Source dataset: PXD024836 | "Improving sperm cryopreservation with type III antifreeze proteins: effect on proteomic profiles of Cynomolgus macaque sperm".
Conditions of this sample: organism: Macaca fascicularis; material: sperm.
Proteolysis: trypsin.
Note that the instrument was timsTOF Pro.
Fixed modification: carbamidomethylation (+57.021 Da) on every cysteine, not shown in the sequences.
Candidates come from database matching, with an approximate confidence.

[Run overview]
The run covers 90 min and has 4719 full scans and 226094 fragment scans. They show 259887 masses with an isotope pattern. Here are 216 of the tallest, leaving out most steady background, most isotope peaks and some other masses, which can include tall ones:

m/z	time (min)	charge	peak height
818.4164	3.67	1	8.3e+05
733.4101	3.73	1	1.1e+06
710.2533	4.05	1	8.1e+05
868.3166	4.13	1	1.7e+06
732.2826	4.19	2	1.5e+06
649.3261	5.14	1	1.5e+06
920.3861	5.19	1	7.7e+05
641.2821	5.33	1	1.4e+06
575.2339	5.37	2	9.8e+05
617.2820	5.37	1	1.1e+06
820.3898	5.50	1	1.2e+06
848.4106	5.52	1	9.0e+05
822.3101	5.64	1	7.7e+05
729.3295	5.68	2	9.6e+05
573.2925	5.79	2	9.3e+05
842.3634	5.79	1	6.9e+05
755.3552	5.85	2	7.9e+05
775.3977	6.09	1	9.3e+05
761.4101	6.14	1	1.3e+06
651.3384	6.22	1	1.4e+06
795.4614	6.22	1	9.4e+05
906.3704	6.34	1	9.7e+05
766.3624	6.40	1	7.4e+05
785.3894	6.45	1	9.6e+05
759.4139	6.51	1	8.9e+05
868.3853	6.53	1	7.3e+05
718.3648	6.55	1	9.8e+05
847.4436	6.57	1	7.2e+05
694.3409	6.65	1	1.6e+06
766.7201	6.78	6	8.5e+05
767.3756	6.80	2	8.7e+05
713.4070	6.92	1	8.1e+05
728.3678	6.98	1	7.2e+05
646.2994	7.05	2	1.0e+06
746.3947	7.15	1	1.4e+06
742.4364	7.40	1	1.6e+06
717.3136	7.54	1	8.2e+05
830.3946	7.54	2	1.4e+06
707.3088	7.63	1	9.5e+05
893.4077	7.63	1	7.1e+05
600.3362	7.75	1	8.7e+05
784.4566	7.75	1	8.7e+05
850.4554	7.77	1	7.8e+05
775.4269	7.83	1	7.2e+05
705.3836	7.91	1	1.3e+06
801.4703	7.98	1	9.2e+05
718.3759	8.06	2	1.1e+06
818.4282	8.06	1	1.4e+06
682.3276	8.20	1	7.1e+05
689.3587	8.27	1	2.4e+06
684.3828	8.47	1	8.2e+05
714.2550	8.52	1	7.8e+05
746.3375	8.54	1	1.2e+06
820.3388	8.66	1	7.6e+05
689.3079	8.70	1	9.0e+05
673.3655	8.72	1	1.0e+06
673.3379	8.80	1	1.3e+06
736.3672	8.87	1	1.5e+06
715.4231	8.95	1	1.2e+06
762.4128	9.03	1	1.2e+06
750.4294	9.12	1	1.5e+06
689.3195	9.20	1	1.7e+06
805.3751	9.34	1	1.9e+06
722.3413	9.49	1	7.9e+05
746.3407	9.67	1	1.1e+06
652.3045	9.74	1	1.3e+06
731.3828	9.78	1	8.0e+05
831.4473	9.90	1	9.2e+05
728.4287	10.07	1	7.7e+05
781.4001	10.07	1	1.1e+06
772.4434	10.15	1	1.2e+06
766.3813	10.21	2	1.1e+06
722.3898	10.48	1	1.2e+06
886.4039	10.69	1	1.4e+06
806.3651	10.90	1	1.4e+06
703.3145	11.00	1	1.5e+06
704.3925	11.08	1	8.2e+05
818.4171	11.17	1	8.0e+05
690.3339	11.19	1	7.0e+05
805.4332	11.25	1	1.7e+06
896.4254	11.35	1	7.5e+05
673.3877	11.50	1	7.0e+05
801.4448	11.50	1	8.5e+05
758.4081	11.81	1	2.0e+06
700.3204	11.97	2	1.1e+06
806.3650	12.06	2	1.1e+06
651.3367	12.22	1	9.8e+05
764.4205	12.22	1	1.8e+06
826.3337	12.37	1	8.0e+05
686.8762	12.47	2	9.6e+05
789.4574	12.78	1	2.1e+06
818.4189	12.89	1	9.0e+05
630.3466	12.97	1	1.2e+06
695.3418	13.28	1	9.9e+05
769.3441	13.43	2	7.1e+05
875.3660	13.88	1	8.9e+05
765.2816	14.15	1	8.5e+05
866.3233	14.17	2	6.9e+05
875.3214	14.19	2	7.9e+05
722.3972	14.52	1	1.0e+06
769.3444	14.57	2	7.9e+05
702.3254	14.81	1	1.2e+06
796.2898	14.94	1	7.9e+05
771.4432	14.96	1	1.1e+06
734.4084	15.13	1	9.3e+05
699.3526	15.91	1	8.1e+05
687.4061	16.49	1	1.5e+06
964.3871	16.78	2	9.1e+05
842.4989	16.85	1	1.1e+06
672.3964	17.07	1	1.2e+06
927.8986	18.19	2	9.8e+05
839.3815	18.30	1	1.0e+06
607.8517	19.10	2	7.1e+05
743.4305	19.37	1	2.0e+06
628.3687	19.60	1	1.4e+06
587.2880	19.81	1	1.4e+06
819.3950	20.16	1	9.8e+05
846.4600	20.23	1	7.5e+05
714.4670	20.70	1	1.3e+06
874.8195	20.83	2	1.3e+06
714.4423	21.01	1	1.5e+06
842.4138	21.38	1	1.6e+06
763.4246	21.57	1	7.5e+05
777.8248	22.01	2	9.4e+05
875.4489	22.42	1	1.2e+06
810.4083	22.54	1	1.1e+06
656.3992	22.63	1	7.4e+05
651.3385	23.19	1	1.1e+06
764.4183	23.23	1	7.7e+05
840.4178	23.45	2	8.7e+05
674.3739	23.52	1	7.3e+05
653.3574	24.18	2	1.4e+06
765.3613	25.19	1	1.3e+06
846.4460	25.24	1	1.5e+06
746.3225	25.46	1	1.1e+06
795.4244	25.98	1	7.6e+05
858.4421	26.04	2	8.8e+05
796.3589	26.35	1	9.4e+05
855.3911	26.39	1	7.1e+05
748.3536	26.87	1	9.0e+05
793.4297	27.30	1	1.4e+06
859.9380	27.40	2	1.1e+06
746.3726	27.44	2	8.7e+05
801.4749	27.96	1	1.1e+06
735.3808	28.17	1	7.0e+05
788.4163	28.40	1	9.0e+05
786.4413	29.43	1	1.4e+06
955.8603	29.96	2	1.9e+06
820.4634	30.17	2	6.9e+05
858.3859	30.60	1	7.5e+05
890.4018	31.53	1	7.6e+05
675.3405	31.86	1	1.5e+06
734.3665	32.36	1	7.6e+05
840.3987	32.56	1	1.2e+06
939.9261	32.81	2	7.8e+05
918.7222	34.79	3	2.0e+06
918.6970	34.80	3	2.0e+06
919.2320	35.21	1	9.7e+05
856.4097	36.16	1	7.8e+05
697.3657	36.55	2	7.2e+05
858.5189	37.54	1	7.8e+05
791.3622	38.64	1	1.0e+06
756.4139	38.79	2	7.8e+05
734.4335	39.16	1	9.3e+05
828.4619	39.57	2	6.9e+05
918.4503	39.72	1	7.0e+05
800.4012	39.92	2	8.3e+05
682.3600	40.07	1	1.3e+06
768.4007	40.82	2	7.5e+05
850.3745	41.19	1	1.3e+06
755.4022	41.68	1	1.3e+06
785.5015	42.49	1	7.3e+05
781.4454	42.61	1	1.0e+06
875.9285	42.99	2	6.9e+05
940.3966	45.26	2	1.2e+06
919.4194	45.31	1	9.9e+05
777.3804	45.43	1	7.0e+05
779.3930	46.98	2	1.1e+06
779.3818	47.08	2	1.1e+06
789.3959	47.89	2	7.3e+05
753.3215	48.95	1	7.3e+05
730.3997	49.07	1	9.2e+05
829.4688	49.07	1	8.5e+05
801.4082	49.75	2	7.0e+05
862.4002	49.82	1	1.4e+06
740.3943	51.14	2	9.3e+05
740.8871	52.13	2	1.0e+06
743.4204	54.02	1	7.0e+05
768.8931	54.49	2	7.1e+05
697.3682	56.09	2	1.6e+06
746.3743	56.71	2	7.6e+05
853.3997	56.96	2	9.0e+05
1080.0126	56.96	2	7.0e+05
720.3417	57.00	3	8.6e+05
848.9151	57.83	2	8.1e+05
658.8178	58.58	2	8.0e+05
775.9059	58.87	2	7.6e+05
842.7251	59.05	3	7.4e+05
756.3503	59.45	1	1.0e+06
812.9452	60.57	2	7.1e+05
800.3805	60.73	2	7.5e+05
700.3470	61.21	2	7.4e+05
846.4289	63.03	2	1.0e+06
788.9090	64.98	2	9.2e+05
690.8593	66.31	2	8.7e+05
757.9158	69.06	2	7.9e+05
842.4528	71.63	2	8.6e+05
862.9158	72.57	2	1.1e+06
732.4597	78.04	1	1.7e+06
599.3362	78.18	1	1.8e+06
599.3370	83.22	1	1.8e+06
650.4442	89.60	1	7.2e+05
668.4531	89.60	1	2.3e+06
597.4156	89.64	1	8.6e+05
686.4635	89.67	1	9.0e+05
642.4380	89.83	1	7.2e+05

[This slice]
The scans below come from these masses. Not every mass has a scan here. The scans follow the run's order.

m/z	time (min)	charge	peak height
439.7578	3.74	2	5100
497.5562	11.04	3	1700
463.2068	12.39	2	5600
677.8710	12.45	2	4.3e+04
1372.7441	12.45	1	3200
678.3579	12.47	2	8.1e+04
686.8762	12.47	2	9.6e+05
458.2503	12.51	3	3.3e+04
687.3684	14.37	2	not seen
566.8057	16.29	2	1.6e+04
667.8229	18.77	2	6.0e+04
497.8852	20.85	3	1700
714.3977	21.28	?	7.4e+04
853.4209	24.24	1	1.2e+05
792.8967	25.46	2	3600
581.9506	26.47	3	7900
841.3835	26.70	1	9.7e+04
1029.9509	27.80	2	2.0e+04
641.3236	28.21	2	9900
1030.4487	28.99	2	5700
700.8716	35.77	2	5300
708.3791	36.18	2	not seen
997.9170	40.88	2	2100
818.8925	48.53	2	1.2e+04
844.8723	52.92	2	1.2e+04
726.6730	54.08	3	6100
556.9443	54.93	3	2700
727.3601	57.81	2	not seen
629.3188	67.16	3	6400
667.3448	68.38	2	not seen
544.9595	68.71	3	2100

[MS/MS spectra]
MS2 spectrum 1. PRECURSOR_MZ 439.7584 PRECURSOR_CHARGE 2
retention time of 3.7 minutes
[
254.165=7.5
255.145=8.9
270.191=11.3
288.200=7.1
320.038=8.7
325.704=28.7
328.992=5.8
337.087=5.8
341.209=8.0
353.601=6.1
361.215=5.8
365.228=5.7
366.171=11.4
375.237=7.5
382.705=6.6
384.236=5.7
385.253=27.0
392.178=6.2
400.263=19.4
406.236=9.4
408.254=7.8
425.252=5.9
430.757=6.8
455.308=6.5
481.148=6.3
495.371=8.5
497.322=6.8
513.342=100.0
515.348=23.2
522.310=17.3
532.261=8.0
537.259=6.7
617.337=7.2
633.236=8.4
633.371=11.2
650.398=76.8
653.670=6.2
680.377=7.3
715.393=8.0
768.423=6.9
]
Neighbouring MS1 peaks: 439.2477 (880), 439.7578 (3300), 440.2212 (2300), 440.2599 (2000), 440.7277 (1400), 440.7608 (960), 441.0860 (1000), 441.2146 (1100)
Call: EVHIRPK
Conf.: 95%
Fragment assignments: y3 +RPK (400.263) | y4 +I (513.342) | y5 +H (650.398) | y5²⁺ (325.704) | y6²⁺ +V (375.237) | b3 +EVH (366.171) | y5-NH3 (633.371) | b5-H2O (617.337) | precursor-H2O²⁺ (430.757)

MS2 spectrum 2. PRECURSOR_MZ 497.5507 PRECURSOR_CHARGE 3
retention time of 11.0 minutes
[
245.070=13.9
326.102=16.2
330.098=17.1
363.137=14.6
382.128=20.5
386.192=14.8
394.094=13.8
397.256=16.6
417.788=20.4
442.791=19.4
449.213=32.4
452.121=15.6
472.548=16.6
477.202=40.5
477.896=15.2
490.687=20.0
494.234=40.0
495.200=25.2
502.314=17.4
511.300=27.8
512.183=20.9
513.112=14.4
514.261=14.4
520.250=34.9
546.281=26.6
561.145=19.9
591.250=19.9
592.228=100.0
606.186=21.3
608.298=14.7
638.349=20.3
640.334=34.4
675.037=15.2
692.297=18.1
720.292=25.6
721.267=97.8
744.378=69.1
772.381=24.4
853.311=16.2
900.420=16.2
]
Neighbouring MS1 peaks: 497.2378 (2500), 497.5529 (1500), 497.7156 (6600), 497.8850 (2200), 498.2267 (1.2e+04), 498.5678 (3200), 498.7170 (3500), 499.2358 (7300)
Call: QDIHD(-h2o)EMENHLK
Conf.: 25%
Runners-up: QD(-h2o)IHDEMENHLK (10%); something unlisted (65%)
The fragments leave the site open.
Fragment assignments for the leading candidate: y3 +HLK (397.256) | y4 +N (511.300) | y5 +E (640.334) | y6²⁺ +M (386.192) | y7 +E (900.420) | b4 (494.234) | b5 +D(-h2o) (591.250) | b6 +E (720.292) | b8²⁺ +ME (490.687) | b4-NH3 (477.202) | a6 (692.297)

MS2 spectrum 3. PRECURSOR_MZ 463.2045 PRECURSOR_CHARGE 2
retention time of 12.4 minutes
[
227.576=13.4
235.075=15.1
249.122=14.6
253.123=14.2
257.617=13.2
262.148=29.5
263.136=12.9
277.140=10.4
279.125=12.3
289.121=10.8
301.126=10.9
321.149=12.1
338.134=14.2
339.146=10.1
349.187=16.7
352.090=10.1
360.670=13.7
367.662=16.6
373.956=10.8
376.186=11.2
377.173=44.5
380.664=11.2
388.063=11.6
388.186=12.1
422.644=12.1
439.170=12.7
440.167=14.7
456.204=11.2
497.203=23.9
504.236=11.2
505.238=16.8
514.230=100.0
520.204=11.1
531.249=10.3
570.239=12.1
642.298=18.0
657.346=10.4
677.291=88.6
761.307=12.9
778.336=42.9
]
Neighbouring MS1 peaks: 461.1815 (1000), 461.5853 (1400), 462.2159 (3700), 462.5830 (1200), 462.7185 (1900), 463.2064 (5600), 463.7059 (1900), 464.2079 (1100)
Call: FTYHDSR
Conf.: 99%
Fragment assignments: y2 +SR (262.148) | y3 +D (377.173) | y4 +H (514.230) | y4²⁺ (257.617) | y5 +Y (677.291) | y5²⁺ (339.146) | y6 +T (778.336) | b2 +FT (249.122) | y4-NH3 (497.203) | y6-NH3 (761.307) | y6-H2O²⁺ (380.664) | internal-YH (301.126)

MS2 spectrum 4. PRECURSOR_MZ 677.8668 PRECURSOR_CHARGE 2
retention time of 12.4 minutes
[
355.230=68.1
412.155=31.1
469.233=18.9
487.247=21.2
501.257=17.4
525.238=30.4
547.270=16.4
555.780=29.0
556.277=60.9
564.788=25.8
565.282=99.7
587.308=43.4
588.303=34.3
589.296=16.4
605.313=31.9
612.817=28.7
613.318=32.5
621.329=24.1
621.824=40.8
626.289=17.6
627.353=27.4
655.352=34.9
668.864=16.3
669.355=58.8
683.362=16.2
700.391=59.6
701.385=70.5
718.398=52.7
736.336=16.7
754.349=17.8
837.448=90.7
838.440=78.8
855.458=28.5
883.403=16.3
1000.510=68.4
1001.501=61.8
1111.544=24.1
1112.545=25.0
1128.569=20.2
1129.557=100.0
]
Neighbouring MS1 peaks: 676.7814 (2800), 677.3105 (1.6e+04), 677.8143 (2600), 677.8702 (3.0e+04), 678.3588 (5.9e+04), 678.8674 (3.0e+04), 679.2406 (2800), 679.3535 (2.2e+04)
Call: none found

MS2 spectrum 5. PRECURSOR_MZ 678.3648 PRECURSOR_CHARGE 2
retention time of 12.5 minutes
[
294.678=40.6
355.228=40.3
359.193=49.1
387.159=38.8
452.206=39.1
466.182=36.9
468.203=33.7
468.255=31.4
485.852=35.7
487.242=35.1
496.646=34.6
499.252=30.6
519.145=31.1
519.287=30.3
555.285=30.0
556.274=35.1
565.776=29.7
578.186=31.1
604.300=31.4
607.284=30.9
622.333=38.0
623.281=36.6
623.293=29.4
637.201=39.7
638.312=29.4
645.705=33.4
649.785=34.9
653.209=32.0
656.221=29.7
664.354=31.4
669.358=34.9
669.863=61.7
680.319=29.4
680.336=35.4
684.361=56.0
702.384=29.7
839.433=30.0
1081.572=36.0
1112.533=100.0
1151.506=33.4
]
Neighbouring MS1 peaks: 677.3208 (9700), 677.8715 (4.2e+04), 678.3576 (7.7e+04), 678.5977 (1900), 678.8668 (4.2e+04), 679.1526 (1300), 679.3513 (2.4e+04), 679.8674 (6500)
Call: no reliable match

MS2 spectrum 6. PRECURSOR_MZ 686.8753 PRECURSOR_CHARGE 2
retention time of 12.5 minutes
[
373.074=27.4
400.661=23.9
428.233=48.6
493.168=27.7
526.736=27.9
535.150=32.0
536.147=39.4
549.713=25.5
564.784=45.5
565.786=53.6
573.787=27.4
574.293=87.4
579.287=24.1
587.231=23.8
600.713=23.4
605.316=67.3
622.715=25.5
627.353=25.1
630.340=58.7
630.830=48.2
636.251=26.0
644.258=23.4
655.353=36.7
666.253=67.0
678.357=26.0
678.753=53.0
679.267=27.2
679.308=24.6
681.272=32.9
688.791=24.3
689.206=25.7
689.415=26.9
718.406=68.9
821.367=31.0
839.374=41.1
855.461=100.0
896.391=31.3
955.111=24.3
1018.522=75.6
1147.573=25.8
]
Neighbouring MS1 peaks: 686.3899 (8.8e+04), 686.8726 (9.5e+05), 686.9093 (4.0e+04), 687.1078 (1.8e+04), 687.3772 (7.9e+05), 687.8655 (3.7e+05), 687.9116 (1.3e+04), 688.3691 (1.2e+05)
Call: LIQYHLTQQTK
Conf.: 99%
Fragment assignments: y5 (605.316) | y6 +L (718.406) | y7 +H (855.461) | y7²⁺ (428.233) | y8 +Y (1018.522) | y9²⁺ +Q (573.787) | y10²⁺ +I (630.340) | b5 (655.353) | y9-H2O²⁺ (564.784) | a5 (627.353) | precursor-NH3²⁺ (678.357)

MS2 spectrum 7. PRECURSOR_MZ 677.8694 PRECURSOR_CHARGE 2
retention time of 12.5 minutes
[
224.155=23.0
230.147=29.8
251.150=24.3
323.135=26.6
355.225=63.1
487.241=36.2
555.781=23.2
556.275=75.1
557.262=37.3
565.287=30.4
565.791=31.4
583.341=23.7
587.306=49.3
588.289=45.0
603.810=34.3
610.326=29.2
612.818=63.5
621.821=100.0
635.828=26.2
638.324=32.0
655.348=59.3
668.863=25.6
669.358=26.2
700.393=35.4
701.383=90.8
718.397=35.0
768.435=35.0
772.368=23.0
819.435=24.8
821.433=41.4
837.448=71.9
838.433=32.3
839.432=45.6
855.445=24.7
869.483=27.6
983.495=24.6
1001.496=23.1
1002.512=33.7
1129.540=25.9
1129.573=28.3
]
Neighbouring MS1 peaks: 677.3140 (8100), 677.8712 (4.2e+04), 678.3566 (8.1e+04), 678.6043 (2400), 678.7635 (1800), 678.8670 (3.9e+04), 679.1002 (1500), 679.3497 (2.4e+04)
Compared with scan 6, the neutral mass is about 18.01 Da lighter. Recurring here: that scan's b5. Shifted by that mass: scan 6's y5 to 587.306, y6 to 700.393, y7 to 837.448.
Call: LIQYHLTQQT(-h2o)K
Conf.: 75%
Runners-up: LIQYHLT(-h2o)QQTK (10%)
The fragments leave the site open.
Fragment assignments for the leading candidate: y2 +T(-h2o)K (230.147) | y5 +TQQ (587.306) | y6 +L (700.393) | y7 +H (837.448) | b3 +LIQ (355.225) | b5 +YH (655.348) | b6 +L (768.435) | b7 +T (869.483) | y7-H2O (819.435) | y8-NH3 (983.495) | y9-H2O²⁺ (555.781) | y9-NH3²⁺ (556.275) | y10-NH3²⁺ (612.818) | b5-NH3 (638.324) | precursor-H2O²⁺ (668.863) | precursor-NH3²⁺ (669.358)

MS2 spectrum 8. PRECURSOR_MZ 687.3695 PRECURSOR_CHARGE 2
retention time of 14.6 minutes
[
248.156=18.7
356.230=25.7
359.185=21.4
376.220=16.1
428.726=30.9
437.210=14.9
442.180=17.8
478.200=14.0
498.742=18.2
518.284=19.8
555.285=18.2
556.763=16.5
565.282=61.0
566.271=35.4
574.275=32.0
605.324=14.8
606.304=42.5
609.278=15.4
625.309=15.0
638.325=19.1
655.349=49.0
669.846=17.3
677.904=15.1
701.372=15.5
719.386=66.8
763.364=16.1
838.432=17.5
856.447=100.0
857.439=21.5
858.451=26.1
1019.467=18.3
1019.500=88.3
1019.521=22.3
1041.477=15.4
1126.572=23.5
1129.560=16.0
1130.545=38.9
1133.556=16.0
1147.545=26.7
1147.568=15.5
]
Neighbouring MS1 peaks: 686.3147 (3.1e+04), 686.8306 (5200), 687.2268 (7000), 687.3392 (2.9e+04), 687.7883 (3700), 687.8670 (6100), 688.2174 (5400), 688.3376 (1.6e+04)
Relative to scan 6, this peptide measures about 0.99 Da heavier. The peaks in common include scan 6's b5. Moved by the same mass, divided by the ion's charge: scan 6's y5 to 606.304, y6 to 719.386, y7 to 856.447, y7²⁺ to 428.726, y8 to 1019.521.
Call: LIQYHLTQ(deam)QTK
Conf.: 70%
Runners-up: LIQYHLTQQ(deam)TK (25%)
The fragments leave the site open.
Fragment assignments for the leading candidate: y2 +TK (248.156) | y3 +Q (376.220) | y5 +TQ(deam) (606.304) | y6 +L (719.386) | y7 +H (856.447) | y7²⁺ (428.726) | y8 +Y (1019.521) | y9 +Q (1147.568) | y9²⁺ (574.275) | b4 (518.284) | b5 +H (655.349) | b9 (1126.572) | y3-NH3 (359.185) | y6-H2O (701.372) | y7-H2O (838.432) | y9-H2O (1129.560) | y9-NH3 (1130.545) | y9-H2O²⁺ (565.282) | b5-NH3 (638.325) | b9-NH3²⁺ (555.285) | b10-H2O²⁺ (605.324)

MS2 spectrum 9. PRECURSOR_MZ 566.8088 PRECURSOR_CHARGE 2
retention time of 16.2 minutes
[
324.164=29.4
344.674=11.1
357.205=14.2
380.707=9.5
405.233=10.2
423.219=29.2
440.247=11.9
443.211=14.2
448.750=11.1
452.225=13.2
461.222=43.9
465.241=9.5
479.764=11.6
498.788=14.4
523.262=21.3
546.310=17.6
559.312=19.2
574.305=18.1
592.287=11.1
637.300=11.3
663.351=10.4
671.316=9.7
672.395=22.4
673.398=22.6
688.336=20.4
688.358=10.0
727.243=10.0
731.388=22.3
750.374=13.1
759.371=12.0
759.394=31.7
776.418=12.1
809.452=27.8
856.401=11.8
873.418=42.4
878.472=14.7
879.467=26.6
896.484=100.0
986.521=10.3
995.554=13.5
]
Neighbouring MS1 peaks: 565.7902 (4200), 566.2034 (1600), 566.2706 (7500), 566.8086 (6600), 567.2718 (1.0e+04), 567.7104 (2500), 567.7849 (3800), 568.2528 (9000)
Call: HVSHLNANIK
Conf.: 99%
Fragment assignments: y5 (559.312) | y6 +L (672.395) | y7 +H (809.452) | y7²⁺ (405.233) | y8 +S (896.484) | y8²⁺ (448.750) | y9 +V (995.554) | b3 +HVS (324.164) | b4 +H (461.222) | b5 +L (574.305) | b6 +N (688.358) | b6²⁺ (344.674) | b7 +A (759.394) | b8 +N (873.418) | b9 +I (986.521) | y3-NH3 (357.205) | y8-H2O (878.472) | y8-NH3 (879.467) | b4-H2O (443.211) | b6-NH3 (671.316) | b8-NH3 (856.401) | a5 (546.310) | a7 (731.388)

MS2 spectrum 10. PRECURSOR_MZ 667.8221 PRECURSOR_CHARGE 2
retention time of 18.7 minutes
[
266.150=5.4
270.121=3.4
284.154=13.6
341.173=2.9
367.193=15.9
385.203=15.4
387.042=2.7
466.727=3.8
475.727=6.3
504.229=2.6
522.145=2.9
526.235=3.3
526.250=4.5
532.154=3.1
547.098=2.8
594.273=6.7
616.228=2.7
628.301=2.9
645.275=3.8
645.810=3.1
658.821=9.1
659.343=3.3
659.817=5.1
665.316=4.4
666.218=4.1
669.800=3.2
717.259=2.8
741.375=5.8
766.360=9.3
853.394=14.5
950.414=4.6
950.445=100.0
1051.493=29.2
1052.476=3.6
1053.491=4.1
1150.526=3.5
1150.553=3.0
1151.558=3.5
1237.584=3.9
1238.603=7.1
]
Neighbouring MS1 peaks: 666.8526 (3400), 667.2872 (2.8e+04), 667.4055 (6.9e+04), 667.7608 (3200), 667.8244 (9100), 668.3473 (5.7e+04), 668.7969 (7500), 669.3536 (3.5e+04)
Call: PSVTPSTAGSSSTR
Conf.: 99%
Fragment assignments: y6 (594.273) | y7 +A (665.316) | y8 +T (766.360) | y9 +S (853.394) | y10 +P (950.445) | y10²⁺ (475.727) | y11 +T (1051.493) | y11²⁺ (526.250) | y12 +V (1150.553) | y13 +S (1237.584) | b3 +PSV (284.154) | b4 +T (385.203) | b8 (741.375) | y10-H2O²⁺ (466.727) | b3-H2O (266.150) | b4-H2O (367.193) | precursor-H2O²⁺ (658.821) | y12 iso1 (1151.558)

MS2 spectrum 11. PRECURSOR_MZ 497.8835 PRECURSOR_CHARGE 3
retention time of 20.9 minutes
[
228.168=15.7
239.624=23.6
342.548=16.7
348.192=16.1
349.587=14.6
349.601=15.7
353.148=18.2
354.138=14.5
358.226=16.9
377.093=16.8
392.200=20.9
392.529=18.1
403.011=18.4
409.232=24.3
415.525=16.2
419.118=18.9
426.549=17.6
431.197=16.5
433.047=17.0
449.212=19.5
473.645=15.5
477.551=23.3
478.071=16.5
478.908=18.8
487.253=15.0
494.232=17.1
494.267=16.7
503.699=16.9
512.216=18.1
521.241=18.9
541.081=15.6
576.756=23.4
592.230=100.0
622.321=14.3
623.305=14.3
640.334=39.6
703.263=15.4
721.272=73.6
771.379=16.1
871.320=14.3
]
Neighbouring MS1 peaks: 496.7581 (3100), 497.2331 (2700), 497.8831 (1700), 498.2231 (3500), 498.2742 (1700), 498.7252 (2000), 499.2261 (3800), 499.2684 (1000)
Call: (pyro)-QDIHDEMENHLK
Conf.: 90%
Fragment assignments: y5 (640.334) | y6 +M (771.379) | y9²⁺ +HDE (576.756) | b5 (592.230) | b6 +E (721.272) | y4-NH3 (494.267) | y5-H2O (622.321) | y5-NH3 (623.305) | b6-H2O (703.263) | internal-ENHL (494.232)

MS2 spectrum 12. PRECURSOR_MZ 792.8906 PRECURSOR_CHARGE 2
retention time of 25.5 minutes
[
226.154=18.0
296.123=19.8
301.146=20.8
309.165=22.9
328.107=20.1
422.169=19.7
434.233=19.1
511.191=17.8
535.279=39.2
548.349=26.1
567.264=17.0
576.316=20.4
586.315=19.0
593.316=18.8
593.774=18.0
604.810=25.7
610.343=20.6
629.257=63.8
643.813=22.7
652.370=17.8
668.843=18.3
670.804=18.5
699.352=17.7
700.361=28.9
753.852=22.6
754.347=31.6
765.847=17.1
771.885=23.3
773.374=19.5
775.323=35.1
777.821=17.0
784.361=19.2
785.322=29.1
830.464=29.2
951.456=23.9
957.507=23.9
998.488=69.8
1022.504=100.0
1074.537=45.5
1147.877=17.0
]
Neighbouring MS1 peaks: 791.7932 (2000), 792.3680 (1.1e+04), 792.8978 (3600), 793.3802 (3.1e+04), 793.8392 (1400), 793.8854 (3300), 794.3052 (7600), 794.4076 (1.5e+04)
Call: YSAAGLPVEHHTFR
Conf.: 60%
Runners-up: something unlisted (40%)
Fragment assignments: y8 (1022.504)

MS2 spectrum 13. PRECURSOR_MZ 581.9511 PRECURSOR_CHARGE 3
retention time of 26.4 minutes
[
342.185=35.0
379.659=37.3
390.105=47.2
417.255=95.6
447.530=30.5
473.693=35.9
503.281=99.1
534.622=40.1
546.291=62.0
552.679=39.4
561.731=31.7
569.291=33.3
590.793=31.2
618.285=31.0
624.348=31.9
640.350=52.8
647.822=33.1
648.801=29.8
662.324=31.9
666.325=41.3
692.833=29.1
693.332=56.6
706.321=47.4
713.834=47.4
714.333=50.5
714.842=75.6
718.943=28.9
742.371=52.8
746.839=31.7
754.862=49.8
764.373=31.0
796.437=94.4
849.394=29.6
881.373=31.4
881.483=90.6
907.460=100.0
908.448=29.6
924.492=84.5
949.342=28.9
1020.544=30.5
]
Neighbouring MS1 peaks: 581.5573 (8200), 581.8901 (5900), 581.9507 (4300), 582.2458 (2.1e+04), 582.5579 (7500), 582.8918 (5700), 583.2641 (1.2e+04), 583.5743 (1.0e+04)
Call: AFVDNCLQLHEAK(carb)R
Conf.: 40%
Runners-up: something unlisted (60%)
Fragment assignments: y3 +AK(carb)R (417.255) | y4 +E (546.291) | y5²⁺ +H (342.185) | y6 +L (796.437) | y7 +Q (924.492) | y11²⁺ (713.834) | y5-NH3 (666.325) | y7-NH3 (907.460) | y8-NH3 (1020.544) | y10-NH3²⁺ (647.822) | y12-NH3²⁺ (754.862) | b10-H2O²⁺ (590.793) | internal-DNC (390.105) | y11²⁺ iso1 (714.333)

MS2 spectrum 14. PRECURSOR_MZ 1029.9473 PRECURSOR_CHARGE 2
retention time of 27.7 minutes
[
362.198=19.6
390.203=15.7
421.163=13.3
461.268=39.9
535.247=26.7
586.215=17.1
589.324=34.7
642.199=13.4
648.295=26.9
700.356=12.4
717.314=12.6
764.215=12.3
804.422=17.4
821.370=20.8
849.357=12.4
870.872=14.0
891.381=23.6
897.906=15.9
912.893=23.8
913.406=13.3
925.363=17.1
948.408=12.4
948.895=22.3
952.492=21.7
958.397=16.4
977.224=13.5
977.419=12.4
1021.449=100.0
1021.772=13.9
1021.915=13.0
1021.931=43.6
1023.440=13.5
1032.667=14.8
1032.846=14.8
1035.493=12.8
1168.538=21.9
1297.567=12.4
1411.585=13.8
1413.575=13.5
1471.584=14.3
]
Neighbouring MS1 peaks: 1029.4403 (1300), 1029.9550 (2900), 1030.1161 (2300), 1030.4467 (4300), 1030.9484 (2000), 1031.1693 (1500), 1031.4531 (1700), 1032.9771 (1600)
Call: FSGELNNEGCFSQQVNTK
Conf.: 90%
Fragment assignments: y3 +NTK (362.198) | y4 +V (461.268) | y5 +Q (589.324) | y7 +SQ (804.422) | y10 +GCF (1168.538) | y11 +E (1297.567) | y16²⁺ (912.893) | b4 (421.163) | b6 +LN (648.295) | b8 +NE (891.381) | b9 +G (948.408) | y6-NH3 (700.356) | precursor-NH3²⁺ (1021.449)

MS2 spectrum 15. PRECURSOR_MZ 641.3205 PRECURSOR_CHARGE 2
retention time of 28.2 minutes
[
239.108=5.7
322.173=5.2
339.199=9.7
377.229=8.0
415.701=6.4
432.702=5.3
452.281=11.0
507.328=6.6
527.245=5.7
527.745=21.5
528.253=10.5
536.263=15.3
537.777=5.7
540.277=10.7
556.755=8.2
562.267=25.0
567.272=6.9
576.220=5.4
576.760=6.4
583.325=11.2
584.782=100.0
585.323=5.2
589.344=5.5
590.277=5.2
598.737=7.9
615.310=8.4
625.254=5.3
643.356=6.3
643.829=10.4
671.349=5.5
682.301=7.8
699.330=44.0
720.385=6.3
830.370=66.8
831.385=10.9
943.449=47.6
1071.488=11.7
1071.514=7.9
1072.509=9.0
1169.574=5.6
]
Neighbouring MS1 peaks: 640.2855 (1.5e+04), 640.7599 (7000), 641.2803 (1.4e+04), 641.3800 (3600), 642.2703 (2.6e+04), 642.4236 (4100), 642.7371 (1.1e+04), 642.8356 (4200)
Call: LPQIMHGCGIR
Conf.: 99%
Fragment assignments: y5 (562.267) | y6 +H (699.330) | y7 +M (830.370) | y8 +I (943.449) | y9 +Q (1071.514) | y9²⁺ (536.263) | y10²⁺ +P (584.782) | b3 +LPQ (339.199) | b4 +I (452.281) | b5 +M (583.325) | b6 +H (720.385) | y6-NH3 (682.301) | y9-NH3²⁺ (527.745) | b3-NH3 (322.173) | y9 iso1 (1072.509)

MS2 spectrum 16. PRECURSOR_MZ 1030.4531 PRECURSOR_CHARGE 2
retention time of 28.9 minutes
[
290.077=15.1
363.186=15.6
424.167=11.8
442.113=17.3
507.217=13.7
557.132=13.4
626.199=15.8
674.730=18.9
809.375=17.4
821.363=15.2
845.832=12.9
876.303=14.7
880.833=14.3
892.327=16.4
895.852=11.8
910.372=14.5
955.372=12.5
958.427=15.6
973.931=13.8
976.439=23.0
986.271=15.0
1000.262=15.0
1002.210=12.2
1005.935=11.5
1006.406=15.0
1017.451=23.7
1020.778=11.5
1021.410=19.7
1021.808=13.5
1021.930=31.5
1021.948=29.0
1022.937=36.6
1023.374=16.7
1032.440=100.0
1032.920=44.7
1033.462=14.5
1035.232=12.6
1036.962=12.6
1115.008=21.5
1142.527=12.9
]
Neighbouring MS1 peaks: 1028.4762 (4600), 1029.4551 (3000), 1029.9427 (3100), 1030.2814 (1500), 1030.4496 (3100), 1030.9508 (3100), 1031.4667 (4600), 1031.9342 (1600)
Call: no reliable match

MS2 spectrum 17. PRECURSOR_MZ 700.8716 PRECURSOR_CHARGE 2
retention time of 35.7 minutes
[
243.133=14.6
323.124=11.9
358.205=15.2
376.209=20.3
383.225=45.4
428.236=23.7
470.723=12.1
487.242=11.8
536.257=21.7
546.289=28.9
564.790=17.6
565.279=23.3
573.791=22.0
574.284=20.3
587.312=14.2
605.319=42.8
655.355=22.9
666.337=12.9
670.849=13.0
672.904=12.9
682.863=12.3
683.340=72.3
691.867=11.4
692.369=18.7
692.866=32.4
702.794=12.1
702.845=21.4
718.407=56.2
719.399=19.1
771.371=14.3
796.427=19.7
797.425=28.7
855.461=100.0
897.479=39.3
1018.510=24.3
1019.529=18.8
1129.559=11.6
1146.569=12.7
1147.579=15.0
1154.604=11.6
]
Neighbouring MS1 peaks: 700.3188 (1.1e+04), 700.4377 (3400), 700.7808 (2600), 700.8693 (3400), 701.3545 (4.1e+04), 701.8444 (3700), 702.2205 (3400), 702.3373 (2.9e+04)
Against scan 6, this peptide measures about 27.99 Da heavier. Shared peaks include scan 6's y5, y6, y7, y7²⁺, y8 and y9²⁺. Moved by the same mass: that scan's b5 to 683.340.
Call: (fo)-LIQYHLTQQTK
Conf.: 90%
Fragment assignments: y3 +QTK (376.209) | y5 +TQ (605.319) | y6 +L (718.407) | y7 +H (855.461) | y7²⁺ (428.236) | y8 +Y (1018.510) | y9 +Q (1146.569) | y9²⁺ (573.791) | b3 +(fo)-LIQ (383.225) | b4 +Y (546.289) | b5 +H (683.340) | b6 +L (796.427) | b7 +T (897.479) | y3-H2O (358.205) | y4-NH3 (487.242) | y5-H2O (587.312) | y9-NH3 (1129.559) | y9-H2O²⁺ (564.790) | y9-NH3²⁺ (565.279) | b5-NH3 (666.337) | precursor-H2O²⁺ (691.867) | precursor-NH3²⁺ (692.369) | y9 iso1 (1147.579)

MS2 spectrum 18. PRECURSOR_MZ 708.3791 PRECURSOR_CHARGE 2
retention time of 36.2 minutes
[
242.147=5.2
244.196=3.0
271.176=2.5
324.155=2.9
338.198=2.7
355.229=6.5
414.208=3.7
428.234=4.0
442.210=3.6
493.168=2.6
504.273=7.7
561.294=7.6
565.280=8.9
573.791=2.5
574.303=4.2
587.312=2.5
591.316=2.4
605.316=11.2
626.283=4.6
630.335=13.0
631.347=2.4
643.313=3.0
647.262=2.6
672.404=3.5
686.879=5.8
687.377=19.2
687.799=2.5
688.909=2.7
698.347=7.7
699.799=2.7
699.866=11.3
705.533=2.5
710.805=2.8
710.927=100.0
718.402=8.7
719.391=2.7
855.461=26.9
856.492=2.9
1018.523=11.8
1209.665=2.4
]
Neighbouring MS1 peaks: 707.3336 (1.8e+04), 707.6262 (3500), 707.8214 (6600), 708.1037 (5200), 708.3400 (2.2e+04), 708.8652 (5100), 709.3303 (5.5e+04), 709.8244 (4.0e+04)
Compared with scan 6, this peptide measures about 43.01 Da heavier. Recurring here: scan 6's y5, y6, y7, y7²⁺, y8, y9²⁺ and y10²⁺.
Call: (carb)-LIQYHLTQQTK
Conf.: 90%
Fragment assignments: y4 (504.273) | y5 +T (605.316) | y6 +L (718.402) | y7 +H (855.461) | y7²⁺ (428.234) | y8 +Y (1018.523) | y9²⁺ +Q (573.791) | y10²⁺ +I (630.335) | b4 (561.294) | y5-H2O (587.312) | y9-NH3²⁺ (565.280) | precursor-NH3²⁺ (699.866) | internal-YHL (414.208)

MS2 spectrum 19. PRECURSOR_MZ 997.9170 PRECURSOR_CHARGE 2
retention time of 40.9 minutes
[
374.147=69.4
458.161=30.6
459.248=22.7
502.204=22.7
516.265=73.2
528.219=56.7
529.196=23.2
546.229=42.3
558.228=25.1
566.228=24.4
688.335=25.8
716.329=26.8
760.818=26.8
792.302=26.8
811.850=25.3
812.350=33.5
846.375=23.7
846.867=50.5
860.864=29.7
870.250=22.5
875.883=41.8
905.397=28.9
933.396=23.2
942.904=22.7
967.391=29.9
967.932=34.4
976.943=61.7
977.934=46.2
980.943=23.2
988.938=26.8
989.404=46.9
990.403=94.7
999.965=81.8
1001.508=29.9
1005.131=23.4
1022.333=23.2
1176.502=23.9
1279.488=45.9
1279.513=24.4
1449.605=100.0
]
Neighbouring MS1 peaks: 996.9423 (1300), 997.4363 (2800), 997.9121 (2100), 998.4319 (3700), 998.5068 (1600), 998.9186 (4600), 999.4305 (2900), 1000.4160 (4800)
Call: NMQTAGLEMDICDGHFR
Conf.: 75%
Runners-up: something unlisted (25%)
Fragment assignments: y3 +HFR (459.248) | y4 +G (516.265) | y10 (1279.513) | y12 +GL (1449.605) | y13²⁺ +A (760.818) | b3 +NMQ (374.147) | b5 +TA (546.229) | b7 +GL (716.329) | b4-NH3 (458.161) | b5-H2O (528.219) | b5-NH3 (529.196) | precursor-H2O²⁺ (988.938) | precursor-NH3²⁺ (989.404)

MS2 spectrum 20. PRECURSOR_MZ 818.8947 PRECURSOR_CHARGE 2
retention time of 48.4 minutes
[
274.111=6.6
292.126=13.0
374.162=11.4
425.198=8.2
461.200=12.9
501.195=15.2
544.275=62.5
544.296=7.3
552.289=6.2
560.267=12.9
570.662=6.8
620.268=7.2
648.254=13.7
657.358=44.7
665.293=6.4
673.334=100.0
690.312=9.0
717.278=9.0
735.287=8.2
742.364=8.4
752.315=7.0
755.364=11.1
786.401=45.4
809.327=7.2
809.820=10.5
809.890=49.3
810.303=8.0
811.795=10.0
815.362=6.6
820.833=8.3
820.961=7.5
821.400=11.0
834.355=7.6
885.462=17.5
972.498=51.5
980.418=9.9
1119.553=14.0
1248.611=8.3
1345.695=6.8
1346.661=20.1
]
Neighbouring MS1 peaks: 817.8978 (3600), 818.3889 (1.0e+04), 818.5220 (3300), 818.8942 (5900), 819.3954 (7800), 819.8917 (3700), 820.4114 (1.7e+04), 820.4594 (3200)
Call: QYPEFSVELPNTGR
Conf.: 99%
Fragment assignments: y5 (544.275) | y6 +L (657.358) | y7 +E (786.401) | y8 +V (885.462) | y9 +S (972.498) | y10 +F (1119.553) | y11 +E (1248.611) | y12²⁺ +P (673.334) | b2 +QY (292.126) | b5 +PEF (665.293) | b6 +S (752.315) | b8 +VE (980.418) | b2-H2O (274.111) | b4-NH3 (501.195) | b5-NH3 (648.254) | b6-NH3 (735.287) | b7-NH3 (834.355) | precursor-H2O²⁺ (809.890) | internal-PEFS (461.200) | internal-PEFSV (560.267)

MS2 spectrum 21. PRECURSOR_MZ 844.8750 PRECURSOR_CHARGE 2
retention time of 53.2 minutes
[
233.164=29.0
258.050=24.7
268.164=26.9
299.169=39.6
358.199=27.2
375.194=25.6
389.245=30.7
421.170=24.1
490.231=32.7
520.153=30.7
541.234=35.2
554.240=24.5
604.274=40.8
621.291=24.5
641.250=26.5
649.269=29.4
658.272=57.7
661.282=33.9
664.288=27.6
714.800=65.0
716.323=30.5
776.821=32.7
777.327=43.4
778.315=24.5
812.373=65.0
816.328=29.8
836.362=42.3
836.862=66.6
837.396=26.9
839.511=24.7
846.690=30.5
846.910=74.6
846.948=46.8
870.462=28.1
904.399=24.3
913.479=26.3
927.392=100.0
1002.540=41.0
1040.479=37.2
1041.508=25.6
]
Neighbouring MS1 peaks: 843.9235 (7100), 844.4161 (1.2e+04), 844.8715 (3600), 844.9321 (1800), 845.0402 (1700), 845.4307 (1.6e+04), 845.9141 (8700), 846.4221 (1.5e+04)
Call: FINNCLDAHNEWR
Conf.: 99%
Fragment assignments: y3 +EWR (490.231) | y4 +N (604.274) | y6 +AH (812.373) | y7 +D (927.392) | y8 +L (1040.479) | y11²⁺ +NNC (714.800) | b3 +FIN (375.194) | b5 +NC (649.269) | a2 (233.164) | precursor-NH3²⁺ (836.362) | precursor-NH3²⁺ iso1 (836.862)

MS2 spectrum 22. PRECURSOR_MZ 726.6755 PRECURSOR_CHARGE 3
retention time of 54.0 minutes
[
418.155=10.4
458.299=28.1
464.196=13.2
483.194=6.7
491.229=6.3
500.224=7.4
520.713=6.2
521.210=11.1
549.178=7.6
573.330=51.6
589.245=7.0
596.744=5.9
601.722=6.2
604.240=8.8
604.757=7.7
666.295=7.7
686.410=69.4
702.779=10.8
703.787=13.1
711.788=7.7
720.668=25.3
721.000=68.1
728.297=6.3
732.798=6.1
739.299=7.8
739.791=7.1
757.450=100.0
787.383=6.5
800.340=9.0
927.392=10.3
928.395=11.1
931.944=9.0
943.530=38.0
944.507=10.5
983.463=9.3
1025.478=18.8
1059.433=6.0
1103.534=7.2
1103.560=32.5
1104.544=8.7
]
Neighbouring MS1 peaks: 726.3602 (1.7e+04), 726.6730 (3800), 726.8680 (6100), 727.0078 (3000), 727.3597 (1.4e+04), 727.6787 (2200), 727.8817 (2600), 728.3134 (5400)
Call: QSTCKPNQMCWALDGLLR
Conf.: 90%
Fragment assignments: y4 (458.299) | y5 +D (573.330) | y6 +L (686.410) | y7 +A (757.450) | y8 +W (943.530) | y9 +C (1103.560) | y13²⁺ (787.383) | y17²⁺ (1025.478) | b8-NH3 (927.392) | b8-NH3²⁺ (464.196) | b11-NH3²⁺ (702.779) | precursor-H2O³⁺ (720.668) | precursor-NH3³⁺ (721.000) | internal-CKPN (500.224) | b8-NH3 iso1 (928.395)

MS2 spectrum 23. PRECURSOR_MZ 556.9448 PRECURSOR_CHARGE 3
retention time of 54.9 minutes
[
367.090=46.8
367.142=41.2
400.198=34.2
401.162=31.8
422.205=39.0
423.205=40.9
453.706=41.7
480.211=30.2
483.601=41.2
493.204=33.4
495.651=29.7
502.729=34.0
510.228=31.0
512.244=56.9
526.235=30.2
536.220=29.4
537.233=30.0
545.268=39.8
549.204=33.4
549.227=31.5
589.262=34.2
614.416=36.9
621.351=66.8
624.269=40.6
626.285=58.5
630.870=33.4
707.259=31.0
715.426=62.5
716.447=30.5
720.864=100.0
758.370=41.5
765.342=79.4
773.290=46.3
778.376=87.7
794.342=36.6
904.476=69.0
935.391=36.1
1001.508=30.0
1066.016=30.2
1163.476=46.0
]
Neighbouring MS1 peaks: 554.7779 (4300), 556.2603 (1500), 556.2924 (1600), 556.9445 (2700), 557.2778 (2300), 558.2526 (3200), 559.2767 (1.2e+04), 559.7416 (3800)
Call: LDGIDHNPWVEFVK
Conf.: 90%
Fragment assignments: y5 (621.351) | y7 +PW (904.476) | y12²⁺ (720.864) | y13²⁺ +D (778.376) | b7 (765.342) | y8-NH3 (1001.508) | internal-DGID (401.162) | internal-IDHN (480.211) | internal-PWVE (512.244)

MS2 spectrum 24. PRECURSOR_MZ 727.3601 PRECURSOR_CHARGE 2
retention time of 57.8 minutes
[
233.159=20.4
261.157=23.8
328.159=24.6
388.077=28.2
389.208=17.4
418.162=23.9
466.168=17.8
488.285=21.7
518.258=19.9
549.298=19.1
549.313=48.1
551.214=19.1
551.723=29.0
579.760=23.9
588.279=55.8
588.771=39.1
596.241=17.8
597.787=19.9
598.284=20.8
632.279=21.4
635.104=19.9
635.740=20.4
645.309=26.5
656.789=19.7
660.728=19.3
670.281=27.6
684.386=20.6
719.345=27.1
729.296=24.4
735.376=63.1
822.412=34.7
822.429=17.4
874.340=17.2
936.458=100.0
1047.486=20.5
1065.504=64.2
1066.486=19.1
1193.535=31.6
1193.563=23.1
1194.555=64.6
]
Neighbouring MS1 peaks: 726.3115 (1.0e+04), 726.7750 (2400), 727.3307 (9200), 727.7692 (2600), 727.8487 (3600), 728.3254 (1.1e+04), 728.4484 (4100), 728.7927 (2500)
Call: FLQENSWNIFR
Conf.: 99%
Fragment assignments: y4 (549.313) | y5 +W (735.376) | y6 +S (822.429) | y7 +N (936.458) | y8 +E (1065.504) | y9 +Q (1193.563) | b2 +FL (261.157) | b4 +QE (518.258) | b6 +NS (719.345) | y8-H2O (1047.486) | y9-H2O²⁺ (588.279) | y9-NH3²⁺ (588.771) | y10-NH3²⁺ (645.309) | a2 (233.159)

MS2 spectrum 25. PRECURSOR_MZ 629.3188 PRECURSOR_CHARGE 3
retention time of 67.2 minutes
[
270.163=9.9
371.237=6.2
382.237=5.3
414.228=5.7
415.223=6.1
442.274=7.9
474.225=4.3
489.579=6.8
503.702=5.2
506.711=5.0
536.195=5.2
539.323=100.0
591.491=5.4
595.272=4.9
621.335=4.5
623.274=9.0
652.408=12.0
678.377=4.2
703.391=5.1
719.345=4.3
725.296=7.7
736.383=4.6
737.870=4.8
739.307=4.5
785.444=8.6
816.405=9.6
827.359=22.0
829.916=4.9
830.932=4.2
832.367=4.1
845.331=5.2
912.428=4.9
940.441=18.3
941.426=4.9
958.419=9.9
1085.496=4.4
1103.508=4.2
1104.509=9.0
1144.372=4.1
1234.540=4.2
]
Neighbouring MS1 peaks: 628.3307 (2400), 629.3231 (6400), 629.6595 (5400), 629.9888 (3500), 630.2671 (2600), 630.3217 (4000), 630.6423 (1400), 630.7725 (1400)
Call: ENEHLGFLYMIPAVPR
Conf.: 99%
Fragment assignments: y3 +VPR (371.237) | y4 +A (442.274) | y5 +P (539.323) | y5²⁺ (270.163) | y6 +I (652.408) | b5 (623.274) | b7 +GF (827.359) | b8 +L (940.441) | b9 +Y (1103.508) | b10 +M (1234.540) | b9-H2O (1085.496)

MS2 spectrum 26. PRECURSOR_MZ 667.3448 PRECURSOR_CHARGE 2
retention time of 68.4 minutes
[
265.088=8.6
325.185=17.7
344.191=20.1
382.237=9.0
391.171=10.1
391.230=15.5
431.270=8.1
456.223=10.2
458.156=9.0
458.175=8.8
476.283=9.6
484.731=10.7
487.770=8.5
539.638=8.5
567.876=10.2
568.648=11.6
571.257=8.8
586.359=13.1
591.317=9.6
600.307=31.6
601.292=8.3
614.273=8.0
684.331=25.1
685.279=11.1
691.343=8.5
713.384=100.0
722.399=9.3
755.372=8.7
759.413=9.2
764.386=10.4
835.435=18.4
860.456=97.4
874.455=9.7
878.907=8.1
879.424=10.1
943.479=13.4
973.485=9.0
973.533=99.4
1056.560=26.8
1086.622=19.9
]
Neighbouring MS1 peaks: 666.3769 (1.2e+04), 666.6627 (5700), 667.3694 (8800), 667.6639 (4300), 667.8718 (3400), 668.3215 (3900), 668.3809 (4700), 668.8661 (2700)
Call: no confident match

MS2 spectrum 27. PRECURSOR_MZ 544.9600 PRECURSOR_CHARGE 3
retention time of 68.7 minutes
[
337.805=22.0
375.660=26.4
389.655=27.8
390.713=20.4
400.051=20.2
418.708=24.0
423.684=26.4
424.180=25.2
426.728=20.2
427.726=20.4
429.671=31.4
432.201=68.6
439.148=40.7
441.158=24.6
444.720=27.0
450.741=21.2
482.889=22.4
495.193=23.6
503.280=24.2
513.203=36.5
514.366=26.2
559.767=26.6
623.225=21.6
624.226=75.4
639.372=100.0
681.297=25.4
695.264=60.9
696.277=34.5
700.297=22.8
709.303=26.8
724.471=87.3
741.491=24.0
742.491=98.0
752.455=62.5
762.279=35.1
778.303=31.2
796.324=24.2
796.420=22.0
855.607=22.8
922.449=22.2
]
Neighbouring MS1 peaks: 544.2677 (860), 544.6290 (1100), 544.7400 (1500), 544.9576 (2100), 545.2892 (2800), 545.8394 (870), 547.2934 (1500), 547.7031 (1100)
Call: HDADGQATLLN(-nh3)LLLR
Conf.: 40%
Runners-up: something unlisted (60%)
Fragment assignments: y4 (514.366) | y6 +LN(-nh3) (724.471) | b4 (439.148) | b6 +GQ (624.226) | b7 +A (695.264) | b8 +T (796.324) | b8-H2O (778.303) | b8-H2O²⁺ (389.655)

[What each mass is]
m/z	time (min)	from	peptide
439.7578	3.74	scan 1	EVHIRPK
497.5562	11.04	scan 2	QDIHD(-h2o)EMENHLK (only a guess)
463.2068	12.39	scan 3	FTYHDSR
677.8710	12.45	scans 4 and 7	LIQYHLTQQT(-h2o)K (site uncertain)
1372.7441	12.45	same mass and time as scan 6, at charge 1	LIQYHLTQQTK
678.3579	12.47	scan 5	unlabelled
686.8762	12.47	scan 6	LIQYHLTQQTK
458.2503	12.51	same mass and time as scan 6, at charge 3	LIQYHLTQQTK
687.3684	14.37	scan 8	LIQYHLTQ(deam)QTK (site uncertain)
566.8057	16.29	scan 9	HVSHLNANIK
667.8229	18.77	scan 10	PSVTPSTAGSSSTR
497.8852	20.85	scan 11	(pyro)-QDIHDEMENHLK
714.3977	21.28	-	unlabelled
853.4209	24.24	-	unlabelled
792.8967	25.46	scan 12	YSAAGLPVEHHTFR (uncertain)
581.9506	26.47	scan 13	AFVDNCLQLHEAK(carb)R (only a guess)
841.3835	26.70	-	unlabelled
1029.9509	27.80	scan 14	FSGELNNEGCFSQQVNTK
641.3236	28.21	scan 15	LPQIMHGCGIR
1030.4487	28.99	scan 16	unlabelled
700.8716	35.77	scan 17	(fo)-LIQYHLTQQTK
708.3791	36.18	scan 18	(carb)-LIQYHLTQQTK
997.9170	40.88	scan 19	NMQTAGLEMDICDGHFR (uncertain)
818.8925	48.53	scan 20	QYPEFSVELPNTGR
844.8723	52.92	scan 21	FINNCLDAHNEWR
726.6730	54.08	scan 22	QSTCKPNQMCWALDGLLR
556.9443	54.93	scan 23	LDGIDHNPWVEFVK
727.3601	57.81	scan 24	FLQENSWNIFR
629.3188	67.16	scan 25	ENEHLGFLYMIPAVPR
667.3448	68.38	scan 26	unlabelled
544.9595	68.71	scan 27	HDADGQATLLN(-nh3)LLLR (only a guess)